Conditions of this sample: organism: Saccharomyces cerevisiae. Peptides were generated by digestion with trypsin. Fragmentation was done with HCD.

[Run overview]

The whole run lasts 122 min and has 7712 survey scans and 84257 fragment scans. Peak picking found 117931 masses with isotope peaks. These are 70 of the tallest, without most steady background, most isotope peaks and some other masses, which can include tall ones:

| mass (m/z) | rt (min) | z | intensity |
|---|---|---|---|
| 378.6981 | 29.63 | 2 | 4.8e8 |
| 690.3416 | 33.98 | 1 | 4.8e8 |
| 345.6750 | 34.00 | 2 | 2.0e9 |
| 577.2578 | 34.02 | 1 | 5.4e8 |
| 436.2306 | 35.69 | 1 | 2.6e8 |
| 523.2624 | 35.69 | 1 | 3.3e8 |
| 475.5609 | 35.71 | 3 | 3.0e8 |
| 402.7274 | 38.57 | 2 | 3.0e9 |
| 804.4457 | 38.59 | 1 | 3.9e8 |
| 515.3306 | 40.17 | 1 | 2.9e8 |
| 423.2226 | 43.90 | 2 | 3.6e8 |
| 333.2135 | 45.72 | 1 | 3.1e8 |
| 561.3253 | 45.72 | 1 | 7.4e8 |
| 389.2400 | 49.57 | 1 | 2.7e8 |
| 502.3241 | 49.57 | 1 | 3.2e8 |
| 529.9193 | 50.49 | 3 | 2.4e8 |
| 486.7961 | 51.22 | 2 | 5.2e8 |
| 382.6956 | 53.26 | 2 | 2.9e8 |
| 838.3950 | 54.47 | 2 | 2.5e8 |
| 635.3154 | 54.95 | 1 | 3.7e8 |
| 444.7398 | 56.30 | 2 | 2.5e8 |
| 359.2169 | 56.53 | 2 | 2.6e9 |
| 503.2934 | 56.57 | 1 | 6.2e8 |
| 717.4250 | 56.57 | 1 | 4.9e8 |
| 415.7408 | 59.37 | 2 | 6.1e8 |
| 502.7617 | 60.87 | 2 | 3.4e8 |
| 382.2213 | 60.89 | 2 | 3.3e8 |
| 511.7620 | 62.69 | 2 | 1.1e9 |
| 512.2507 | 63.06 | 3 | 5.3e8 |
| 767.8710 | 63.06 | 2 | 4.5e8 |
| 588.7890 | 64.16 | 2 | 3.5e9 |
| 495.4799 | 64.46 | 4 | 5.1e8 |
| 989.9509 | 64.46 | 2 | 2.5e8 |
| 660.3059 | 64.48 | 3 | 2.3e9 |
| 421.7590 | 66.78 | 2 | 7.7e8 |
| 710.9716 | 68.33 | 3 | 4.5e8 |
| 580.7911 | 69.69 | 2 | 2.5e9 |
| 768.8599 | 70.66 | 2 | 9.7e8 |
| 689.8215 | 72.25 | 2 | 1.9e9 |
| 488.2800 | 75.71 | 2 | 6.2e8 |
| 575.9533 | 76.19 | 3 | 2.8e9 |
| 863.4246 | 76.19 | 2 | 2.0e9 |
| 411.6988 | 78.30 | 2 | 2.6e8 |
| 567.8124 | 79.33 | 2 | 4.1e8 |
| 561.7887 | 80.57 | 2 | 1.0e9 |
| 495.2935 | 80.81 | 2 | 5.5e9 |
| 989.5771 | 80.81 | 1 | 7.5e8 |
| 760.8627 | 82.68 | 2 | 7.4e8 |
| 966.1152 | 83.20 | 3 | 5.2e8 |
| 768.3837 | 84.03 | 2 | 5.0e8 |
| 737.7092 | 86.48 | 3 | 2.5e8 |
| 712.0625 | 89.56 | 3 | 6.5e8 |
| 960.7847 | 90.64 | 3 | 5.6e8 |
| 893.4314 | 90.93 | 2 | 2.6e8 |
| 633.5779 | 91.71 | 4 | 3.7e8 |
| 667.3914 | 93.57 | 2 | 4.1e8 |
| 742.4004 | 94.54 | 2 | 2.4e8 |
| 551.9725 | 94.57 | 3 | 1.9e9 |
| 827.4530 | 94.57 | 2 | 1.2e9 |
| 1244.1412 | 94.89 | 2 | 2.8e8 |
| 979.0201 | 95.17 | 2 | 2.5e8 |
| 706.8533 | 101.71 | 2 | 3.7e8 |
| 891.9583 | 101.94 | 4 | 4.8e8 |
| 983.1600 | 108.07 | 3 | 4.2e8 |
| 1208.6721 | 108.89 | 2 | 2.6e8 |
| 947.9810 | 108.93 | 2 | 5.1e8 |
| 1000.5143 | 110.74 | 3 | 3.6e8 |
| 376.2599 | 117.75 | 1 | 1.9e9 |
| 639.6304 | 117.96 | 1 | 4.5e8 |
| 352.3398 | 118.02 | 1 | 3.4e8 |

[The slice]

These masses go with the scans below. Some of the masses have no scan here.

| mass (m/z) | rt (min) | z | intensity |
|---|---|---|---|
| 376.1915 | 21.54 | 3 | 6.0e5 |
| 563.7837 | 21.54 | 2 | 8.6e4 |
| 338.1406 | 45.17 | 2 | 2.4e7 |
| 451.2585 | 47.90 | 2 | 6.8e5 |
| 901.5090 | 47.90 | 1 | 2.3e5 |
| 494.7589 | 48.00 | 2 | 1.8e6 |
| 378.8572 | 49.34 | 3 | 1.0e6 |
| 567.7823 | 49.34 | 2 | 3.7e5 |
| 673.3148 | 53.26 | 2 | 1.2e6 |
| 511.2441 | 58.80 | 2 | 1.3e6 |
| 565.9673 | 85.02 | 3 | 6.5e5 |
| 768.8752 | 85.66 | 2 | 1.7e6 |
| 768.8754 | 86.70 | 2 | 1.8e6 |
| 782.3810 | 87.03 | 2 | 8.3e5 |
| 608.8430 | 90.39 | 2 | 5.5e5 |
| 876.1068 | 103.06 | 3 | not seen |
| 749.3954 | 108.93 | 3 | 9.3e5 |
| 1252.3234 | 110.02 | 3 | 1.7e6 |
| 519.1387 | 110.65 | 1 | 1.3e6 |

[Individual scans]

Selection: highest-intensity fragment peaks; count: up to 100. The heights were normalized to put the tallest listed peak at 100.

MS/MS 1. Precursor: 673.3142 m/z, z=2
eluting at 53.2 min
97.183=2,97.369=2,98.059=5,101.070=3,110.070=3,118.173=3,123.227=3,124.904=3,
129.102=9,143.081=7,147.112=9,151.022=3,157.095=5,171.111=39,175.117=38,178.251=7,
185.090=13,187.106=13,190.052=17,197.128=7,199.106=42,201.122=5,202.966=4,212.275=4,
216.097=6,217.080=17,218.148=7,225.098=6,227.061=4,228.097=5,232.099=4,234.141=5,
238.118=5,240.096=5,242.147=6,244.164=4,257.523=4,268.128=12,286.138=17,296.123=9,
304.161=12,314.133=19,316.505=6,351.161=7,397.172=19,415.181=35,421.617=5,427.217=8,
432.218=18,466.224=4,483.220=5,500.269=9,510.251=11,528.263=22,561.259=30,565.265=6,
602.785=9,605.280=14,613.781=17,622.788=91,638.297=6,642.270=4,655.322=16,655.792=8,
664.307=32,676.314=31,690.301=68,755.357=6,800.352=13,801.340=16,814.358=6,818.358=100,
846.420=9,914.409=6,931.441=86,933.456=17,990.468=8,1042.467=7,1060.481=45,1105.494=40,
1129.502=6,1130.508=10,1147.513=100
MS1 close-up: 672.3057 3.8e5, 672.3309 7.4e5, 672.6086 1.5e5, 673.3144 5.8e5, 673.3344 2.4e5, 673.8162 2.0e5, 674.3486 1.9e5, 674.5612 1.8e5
Likeliest peptide: TPSELQEEQER [firm, 99%]
Assignments: 175.117 y1 | 304.161 y2 | 432.218 y3 | 561.259 y4 | 690.301 y5 | 818.358 y6 | 931.441 y7 | 466.224 y7²⁺ | 1060.481 y8 | 1147.513 y9 | 622.788 y10²⁺ | 199.106 b2 | 286.138 b3 | 415.181 b4 | 528.263 b5 | 914.409 b8 | 1042.467 b9 | 800.352 y6-H2O | 801.340 y6-NH3 | 1129.502 y9-H2O | 613.781 y10-H2O²⁺ | 268.128 b3-H2O | 397.172 b4-H2O | 510.251 b5-H2O | 171.111 a2 | 500.269 a5 | 664.307 p-H2O²⁺ | 157.095 internal-PS-CO | 185.090 internal-PS | 217.080 internal-SE | 242.147 internal-LQ | 296.123 internal-PSE-H2O | 314.133 internal-PSE | 427.217 internal-PSEL | 101.070 immonium Q

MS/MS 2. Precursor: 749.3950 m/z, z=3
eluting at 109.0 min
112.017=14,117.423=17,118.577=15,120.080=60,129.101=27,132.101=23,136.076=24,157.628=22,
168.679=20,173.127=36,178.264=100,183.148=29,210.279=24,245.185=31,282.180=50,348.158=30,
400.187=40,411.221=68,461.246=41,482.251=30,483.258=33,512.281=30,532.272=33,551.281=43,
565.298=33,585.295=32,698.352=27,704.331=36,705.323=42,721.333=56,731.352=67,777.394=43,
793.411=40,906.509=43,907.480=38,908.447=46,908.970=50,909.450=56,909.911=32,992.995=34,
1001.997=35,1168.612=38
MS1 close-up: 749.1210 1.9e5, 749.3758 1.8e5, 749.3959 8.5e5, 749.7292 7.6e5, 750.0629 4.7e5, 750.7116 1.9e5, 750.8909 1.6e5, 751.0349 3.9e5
Likeliest peptide: GKEEHVLIFDLGGGTFDVSLL [good, 90%]
Assignments: 132.101 y1 | 245.185 y2 | 793.411 b7 | 906.509 b8 | 1168.612 b10 | 777.394 b15²⁺ | 908.447 b17²⁺ | 992.995 b19-NH3²⁺ | 120.080 immonium F

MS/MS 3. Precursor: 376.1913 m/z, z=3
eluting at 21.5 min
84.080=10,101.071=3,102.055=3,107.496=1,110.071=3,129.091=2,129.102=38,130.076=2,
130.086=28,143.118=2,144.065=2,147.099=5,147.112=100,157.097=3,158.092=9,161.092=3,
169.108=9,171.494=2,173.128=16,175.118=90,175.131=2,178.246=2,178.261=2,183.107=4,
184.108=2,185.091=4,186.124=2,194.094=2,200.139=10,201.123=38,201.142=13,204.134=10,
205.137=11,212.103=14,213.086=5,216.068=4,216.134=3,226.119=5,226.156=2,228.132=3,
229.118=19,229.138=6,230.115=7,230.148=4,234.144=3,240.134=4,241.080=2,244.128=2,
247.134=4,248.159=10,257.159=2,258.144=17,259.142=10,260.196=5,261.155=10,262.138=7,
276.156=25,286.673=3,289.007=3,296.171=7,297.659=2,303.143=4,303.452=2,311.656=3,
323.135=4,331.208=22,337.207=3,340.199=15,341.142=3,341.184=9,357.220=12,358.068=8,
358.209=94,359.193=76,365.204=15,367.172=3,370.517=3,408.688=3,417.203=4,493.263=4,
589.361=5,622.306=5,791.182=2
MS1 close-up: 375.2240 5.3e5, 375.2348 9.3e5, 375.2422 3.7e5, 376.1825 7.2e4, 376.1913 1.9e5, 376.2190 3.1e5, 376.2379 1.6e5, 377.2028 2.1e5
Likeliest peptide: RAHQEQTEK [firm, 98%]
Assignments: 147.112 y1 | 276.156 y2 | 365.204 b3 | 183.107 b3²⁺ | 493.263 b4 | 247.134 b4²⁺ | 622.306 b5 | 311.656 b5²⁺ | 129.102 y1-H2O | 130.086 y1-NH3 | 258.144 y2-H2O | 359.193 y3-H2O | 244.128 y4-H2O²⁺ | 303.143 b5-NH3²⁺ | 367.172 b6-NH3²⁺ | 417.203 b7-H2O²⁺ | 337.207 a3 | 370.517 p-NH3³⁺ | 84.080 immonium K-NH3 | 101.071 immonium Q | 102.055 immonium E | 110.071 immonium H

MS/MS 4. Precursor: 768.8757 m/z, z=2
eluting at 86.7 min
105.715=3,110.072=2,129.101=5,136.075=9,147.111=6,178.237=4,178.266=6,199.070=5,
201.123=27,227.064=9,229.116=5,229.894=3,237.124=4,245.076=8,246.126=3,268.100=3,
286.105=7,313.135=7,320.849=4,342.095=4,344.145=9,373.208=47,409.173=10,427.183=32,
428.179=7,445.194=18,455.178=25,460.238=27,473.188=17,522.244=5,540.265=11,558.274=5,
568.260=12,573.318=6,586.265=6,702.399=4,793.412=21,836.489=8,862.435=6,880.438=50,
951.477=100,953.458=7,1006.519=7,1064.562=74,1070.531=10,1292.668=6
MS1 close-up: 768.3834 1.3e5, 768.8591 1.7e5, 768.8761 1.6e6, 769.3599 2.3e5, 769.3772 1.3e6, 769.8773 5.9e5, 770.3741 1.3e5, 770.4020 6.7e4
Likeliest peptide: EDN[Deamidated]LIASGYLSPEK [firm, 99%]
Assignments: 147.111 y1 | 373.208 y3 | 460.238 y4 | 573.318 y5 | 793.412 y7 | 880.438 y8 | 951.477 y9 | 1064.562 y10 | 1292.668 y12 | 245.076 b2 | 473.188 b4 | 586.265 b5 | 129.101 y1-H2O | 862.435 y8-H2O | 227.064 b2-H2O | 342.095 b3-H2O | 455.178 b4-H2O | 568.260 b5-H2O | 445.194 a4 | 558.274 a5 | 201.123 internal-LS | 229.116 internal-N[Deamidated]L | 344.145 internal-DN[Deamidated]L | 136.075 immonium Y

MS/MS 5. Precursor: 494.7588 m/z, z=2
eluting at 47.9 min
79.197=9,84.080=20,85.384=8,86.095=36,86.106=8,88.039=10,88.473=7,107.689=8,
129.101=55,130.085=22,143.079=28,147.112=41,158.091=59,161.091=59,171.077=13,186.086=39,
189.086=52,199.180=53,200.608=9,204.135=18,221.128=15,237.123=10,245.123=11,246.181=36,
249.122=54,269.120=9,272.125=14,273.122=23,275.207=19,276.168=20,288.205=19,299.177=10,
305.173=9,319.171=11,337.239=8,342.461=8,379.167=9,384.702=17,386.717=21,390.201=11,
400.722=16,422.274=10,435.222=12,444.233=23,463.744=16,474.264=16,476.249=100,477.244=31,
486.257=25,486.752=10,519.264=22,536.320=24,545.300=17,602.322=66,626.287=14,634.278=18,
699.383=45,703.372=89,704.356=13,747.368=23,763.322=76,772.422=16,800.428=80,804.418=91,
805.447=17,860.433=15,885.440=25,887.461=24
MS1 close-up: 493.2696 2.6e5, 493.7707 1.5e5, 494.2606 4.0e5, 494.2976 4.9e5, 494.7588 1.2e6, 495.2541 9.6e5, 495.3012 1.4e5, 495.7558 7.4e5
Likeliest peptide: TSTYNFKK [firm, 99%]
Assignments: 147.112 y1 | 275.207 y2 | 422.274 y3 | 536.320 y4 | 699.383 y5 | 800.428 y6 | 400.722 y6²⁺ | 887.461 y7 | 444.233 y7²⁺ | 189.086 b2 | 129.101 y1-H2O | 130.085 y1-NH3 | 435.222 y7-H2O²⁺ | 171.077 b2-H2O | 272.125 b3-H2O | 161.091 a2 | 84.080 immonium K-NH3
Probably co-isolated: NATTGAGELR (2+, m/z 495.25): 186.086 b2 | 288.205 y2 | 474.264 y4 | 545.300 y5 | 602.322 y6 | 703.372 y7 | 804.418 y8

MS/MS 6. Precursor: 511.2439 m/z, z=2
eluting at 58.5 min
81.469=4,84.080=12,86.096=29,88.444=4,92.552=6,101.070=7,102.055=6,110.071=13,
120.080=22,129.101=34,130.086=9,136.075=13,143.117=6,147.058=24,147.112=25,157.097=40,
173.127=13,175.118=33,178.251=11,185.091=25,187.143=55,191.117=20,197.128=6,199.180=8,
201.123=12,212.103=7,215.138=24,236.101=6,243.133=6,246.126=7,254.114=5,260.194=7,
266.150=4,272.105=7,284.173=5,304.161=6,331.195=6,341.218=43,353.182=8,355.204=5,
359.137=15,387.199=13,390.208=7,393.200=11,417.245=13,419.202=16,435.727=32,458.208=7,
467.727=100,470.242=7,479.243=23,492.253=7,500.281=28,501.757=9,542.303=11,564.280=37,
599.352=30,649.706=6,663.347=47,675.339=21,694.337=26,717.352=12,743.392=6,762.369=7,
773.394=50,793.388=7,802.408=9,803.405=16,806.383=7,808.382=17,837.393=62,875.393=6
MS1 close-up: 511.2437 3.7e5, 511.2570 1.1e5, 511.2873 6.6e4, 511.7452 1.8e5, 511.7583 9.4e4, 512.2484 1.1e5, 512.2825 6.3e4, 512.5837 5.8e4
Likeliest peptide: SPC[+71.0371]VM[+15.9949]IER [good, 90%]
Assignments: 175.118 y1 | 304.161 y2 | 417.245 y3 | 564.280 y4 | 663.347 y5 | 837.393 y6 | 419.202 y6²⁺ | 467.727 y7²⁺ | 185.091 b2 | 359.137 b3 | 458.208 b4 | 500.281 y4-CH4SO | 599.352 y5-CH4SO | 773.394 y6-CH4SO | 387.199 y6-CH4SO²⁺ | 435.727 y7-CH4SO²⁺ | 157.097 a2 | 479.243 p-CH4SO²⁺ | 86.096 immonium L/I | 102.055 immonium E

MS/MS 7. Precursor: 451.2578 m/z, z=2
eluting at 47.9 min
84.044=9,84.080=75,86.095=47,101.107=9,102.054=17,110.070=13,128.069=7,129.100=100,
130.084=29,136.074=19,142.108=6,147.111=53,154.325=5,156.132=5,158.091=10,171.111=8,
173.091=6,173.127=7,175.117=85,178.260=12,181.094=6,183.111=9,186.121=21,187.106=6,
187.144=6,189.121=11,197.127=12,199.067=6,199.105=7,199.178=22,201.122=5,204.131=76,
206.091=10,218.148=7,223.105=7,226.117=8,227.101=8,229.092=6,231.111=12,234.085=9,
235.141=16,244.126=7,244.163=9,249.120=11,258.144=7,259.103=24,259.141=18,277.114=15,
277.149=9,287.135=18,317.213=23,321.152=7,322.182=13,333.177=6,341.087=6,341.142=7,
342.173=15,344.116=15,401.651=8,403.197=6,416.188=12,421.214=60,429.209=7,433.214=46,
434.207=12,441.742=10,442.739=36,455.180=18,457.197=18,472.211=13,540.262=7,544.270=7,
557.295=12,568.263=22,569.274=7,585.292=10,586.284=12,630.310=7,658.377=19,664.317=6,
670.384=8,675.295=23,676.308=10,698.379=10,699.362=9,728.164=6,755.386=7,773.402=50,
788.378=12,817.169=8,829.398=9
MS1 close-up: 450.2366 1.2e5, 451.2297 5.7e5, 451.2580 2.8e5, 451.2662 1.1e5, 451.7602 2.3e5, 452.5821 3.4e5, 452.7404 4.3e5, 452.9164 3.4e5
Likeliest peptide: KDNNLLGK [firm, 99%]
Assignments: 147.111 y1 | 204.131 y2 | 317.213 y3 | 658.377 y6 | 773.402 y7 | 244.126 b2 | 472.211 b4 | 585.292 b5 | 698.379 b6 | 755.386 b7 | 129.100 y1-H2O | 130.084 y1-NH3 | 186.121 y2-H2O | 187.106 y2-NH3 | 226.117 b2-H2O | 227.101 b2-NH3 | 341.142 b3-NH3 | 455.180 b4-NH3 | 568.263 b5-NH3 | 101.107 a1 | 557.295 a5 | 670.384 a6 | 442.739 p-NH3²⁺ | 342.173 internal-NNL | 344.116 internal-DNN | 457.197 internal-DNNL | 84.080 immonium K-NH3 | 86.095 immonium L/I

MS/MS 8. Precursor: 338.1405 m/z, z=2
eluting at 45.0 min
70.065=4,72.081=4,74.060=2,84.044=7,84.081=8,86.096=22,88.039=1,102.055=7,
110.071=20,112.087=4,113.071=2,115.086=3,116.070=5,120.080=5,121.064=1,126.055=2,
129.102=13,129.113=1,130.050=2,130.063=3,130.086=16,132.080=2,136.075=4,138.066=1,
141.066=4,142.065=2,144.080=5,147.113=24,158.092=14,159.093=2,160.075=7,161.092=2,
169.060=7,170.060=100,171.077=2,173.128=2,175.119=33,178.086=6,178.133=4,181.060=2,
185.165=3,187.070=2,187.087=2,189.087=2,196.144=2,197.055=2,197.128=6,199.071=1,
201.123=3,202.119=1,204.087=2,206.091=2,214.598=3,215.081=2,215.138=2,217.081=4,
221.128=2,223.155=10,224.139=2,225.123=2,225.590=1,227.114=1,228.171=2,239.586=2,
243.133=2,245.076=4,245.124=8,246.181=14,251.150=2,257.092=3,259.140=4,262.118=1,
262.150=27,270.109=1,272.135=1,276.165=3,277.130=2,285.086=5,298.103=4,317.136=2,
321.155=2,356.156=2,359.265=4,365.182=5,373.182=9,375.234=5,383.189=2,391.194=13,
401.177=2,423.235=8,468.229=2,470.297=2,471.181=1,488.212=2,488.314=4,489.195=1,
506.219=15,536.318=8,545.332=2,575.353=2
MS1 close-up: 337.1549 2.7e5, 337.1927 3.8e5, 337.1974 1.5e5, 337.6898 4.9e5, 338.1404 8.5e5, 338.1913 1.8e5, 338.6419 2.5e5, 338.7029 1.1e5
Likeliest peptide: no reliable match

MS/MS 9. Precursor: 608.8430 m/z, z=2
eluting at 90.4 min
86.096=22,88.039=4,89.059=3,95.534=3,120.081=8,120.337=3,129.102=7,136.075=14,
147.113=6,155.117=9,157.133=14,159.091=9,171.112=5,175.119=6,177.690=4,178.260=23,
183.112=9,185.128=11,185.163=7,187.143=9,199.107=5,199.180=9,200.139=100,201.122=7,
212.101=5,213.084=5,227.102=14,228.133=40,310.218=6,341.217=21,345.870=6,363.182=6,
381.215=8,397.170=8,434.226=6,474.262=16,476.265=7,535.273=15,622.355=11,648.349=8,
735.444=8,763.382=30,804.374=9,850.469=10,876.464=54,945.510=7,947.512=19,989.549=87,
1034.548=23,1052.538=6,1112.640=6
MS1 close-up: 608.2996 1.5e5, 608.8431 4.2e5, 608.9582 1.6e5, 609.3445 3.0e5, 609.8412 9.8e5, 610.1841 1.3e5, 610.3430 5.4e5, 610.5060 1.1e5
Likeliest peptide: NILIDITATDK [firm, 99%]
Assignments: 147.113 y1 | 363.182 y3 | 434.226 y4 | 535.273 y5 | 648.349 y6 | 763.382 y7 | 876.464 y8 | 989.549 y9 | 228.133 b2 | 341.217 b3 | 129.102 y1-H2O | 200.139 a2 | 86.096 immonium L/I | 88.039 immonium D
Probably co-isolated: AISPDITLFNK (2+, m/z 609.84): 185.128 b2 | 622.355 y5 | 850.469 y7 | 947.512 y8 | 1034.548 y9

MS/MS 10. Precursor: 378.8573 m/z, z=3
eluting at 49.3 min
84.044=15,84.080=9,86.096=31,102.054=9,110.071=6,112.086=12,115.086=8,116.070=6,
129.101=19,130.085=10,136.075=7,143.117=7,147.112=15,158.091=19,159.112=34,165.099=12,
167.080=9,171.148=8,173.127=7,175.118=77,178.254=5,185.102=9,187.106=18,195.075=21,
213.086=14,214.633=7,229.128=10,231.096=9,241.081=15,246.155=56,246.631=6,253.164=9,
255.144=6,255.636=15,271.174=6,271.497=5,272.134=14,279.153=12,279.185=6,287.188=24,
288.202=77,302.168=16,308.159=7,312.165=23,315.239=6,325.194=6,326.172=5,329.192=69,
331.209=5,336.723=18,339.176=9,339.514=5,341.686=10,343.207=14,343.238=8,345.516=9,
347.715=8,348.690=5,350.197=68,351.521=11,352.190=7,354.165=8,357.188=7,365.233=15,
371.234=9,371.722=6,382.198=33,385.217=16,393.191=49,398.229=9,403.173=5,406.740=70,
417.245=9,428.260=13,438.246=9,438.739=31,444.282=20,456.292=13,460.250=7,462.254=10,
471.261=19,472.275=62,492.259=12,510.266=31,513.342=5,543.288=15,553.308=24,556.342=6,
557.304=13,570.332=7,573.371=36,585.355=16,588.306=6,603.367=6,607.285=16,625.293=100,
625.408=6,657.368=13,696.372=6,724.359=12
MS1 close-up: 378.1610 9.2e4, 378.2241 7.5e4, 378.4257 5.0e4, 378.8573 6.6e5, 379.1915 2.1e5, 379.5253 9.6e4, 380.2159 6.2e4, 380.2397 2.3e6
Likeliest peptide: EELRDVM[Oxidation]AR [firm, 99%]
Assignments: 175.118 y1 | 246.155 y2 | 393.191 y3 | 492.259 y4 | 246.631 y4²⁺ | 607.285 y5 | 382.198 y6²⁺ | 438.739 y7²⁺ | 158.091 y1-NH3 | 229.128 y2-NH3 | 329.192 y3-CH4SO | 428.260 y4-CH4SO | 214.633 y4-CH4SO²⁺ | 543.288 y5-CH4SO | 350.197 y6-CH4SO²⁺ | 406.740 y7-CH4SO²⁺ | 241.081 b2-H2O | 354.165 b3-H2O | 510.266 b4-H2O | 255.636 b4-H2O²⁺ | 625.293 b5-H2O | 724.359 b6-H2O | 102.054 a1 | 231.096 a2 | 385.217 internal-LRD | 84.044 immonium E-H2O | 86.096 immonium L/I | 112.086 immonium R-NH3

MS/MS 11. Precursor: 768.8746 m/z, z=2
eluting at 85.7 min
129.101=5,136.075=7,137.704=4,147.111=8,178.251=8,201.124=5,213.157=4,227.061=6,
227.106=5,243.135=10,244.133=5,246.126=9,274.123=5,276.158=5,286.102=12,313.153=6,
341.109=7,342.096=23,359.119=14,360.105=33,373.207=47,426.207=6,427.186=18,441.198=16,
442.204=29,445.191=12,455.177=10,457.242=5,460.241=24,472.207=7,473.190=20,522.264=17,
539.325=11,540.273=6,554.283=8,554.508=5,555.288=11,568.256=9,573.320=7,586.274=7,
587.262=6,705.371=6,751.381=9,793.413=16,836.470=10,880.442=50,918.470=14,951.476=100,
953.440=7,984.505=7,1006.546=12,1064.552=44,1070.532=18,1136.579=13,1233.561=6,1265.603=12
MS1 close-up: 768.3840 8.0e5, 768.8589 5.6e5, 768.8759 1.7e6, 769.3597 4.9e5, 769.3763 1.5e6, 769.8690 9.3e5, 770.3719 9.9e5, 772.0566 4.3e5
Same precursor as scan 4. Recurring here: that scan's y1, y3, y4, y5, y7, y8, y9 and y10.
Likeliest peptide: EDN[Deamidated]LIASGYLSPEK [good, 90%]
Assignments: 147.111 y1 | 276.158 y2 | 373.207 y3 | 460.241 y4 | 573.320 y5 | 793.413 y7 | 880.442 y8 | 951.476 y9 | 1064.552 y10 | 360.105 b3 | 473.190 b4 | 586.274 b5 | 129.101 y1-H2O | 342.096 b3-H2O | 455.177 b4-H2O | 568.256 b5-H2O | 445.191 a4 | 201.124 internal-LS | 136.075 immonium Y

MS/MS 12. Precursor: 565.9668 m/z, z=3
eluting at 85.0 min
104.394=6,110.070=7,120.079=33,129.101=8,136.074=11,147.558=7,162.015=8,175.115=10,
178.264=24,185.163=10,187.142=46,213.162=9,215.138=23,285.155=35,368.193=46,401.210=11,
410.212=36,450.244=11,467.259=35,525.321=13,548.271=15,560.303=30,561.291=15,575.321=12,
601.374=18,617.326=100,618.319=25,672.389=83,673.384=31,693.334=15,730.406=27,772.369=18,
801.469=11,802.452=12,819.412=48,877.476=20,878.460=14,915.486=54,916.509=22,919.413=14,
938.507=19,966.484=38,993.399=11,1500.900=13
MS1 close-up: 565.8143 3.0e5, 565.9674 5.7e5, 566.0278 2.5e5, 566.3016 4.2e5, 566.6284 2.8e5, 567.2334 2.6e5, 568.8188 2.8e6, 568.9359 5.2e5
Likeliest peptide: RPIASFM[Oxidation]FLGPTGTGK [good, 90%]
Assignments: 560.303 y6 | 617.326 y7 | 730.406 y8 | 877.476 y9 | 672.389 b6 | 819.412 b7 | 410.212 b7²⁺ | 966.484 b8 | 129.101 y1-H2O | 401.210 b7-H2O²⁺ | 120.079 immonium F

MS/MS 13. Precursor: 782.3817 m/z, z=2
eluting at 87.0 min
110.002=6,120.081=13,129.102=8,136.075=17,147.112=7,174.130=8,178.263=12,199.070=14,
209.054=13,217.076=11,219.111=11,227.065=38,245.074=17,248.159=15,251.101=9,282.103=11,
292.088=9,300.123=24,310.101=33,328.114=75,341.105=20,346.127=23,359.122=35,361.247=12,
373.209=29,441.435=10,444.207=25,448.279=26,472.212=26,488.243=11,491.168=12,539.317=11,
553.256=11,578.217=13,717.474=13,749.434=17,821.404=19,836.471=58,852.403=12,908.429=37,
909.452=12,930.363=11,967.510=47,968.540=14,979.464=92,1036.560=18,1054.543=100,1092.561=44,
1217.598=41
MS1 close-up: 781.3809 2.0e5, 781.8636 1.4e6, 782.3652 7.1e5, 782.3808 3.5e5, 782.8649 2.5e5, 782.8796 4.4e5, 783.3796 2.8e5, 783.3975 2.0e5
Relative to scan 4, this peptide measures about 27.01 Da heavier. The peaks in common include scan 4's b2, y1 and y3.
Likeliest peptide: EDNLIASGYLS[Formyl]PEK [good, 90%]
Assignments: 147.112 y1 | 373.209 y3 | 488.243 y4 | 821.404 y7 | 908.429 y8 | 979.464 y9 | 1092.561 y10 | 245.074 b2 | 359.122 b3 | 472.212 b4 | 129.102 y1-H2O | 227.065 b2-H2O | 341.105 b3-H2O | 444.207 a4 | 136.075 immonium Y

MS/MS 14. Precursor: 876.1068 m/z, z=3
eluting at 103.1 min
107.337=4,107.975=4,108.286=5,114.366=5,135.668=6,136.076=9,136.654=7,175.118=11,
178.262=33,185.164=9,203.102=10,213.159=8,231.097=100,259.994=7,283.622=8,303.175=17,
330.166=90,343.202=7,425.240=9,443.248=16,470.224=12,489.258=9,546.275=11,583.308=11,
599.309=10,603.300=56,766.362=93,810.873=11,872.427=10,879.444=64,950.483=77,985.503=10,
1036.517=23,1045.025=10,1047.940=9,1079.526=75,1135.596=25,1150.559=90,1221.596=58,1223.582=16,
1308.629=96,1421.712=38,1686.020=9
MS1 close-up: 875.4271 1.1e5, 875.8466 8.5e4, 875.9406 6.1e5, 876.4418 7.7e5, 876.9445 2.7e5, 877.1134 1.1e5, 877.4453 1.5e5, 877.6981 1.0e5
Likeliest peptide: RGDN[Deamidated]LYRTEVLSAAEALYGGWQR [fair, 75%]; or RGDNLYRTEVLSAAEALYGGWQR via the M+1 peak [speculative, 10%]
The extra dalton could be deamidation or an isotope peak.
Assignments for the leading candidate: 175.118 y1 | 303.175 y2 | 489.258 y3 | 546.275 y4 | 603.300 y5 | 766.362 y6 | 879.444 y7 | 950.483 y8 | 1079.526 y9 | 1150.559 y10 | 1221.596 y11 | 1308.629 y12 | 1421.712 y13 | 185.164 internal-VL-CO | 203.102 internal-TE-CO | 213.159 internal-VL | 231.097 internal-TE | 330.166 internal-TEV | 443.248 internal-TEVL | 136.076 immonium Y

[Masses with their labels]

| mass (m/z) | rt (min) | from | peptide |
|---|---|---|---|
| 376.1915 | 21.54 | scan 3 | RAHQEQTEK |
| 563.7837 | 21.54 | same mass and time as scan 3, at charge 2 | RAHQEQTEK |
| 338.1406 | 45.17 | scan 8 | no label |
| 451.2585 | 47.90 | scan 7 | KDNNLLGK |
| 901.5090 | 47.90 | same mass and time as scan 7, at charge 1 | KDNNLLGK |
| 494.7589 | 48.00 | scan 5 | TSTYNFKK |
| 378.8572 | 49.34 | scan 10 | EELRDVM[Oxidation]AR |
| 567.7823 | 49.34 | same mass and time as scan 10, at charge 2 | EELRDVM[Oxidation]AR |
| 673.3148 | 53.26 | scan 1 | TPSELQEEQER |
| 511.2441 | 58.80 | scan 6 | SPC[+71.0371]VM[+15.9949]IER |
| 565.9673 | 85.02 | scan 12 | RPIASFM[Oxidation]FLGPTGTGK |
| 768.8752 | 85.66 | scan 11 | EDN[Deamidated]LIASGYLSPEK |
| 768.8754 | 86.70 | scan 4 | EDN[Deamidated]LIASGYLSPEK |
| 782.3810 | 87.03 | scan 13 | EDNLIASGYLS[Formyl]PEK |
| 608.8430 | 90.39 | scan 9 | NILIDITATDK |
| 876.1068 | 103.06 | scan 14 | RGDN[Deamidated]LYRTEVLSAAEALYGGWQR (uncertain) |
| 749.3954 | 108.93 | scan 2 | GKEEHVLIFDLGGGTFDVSLL |
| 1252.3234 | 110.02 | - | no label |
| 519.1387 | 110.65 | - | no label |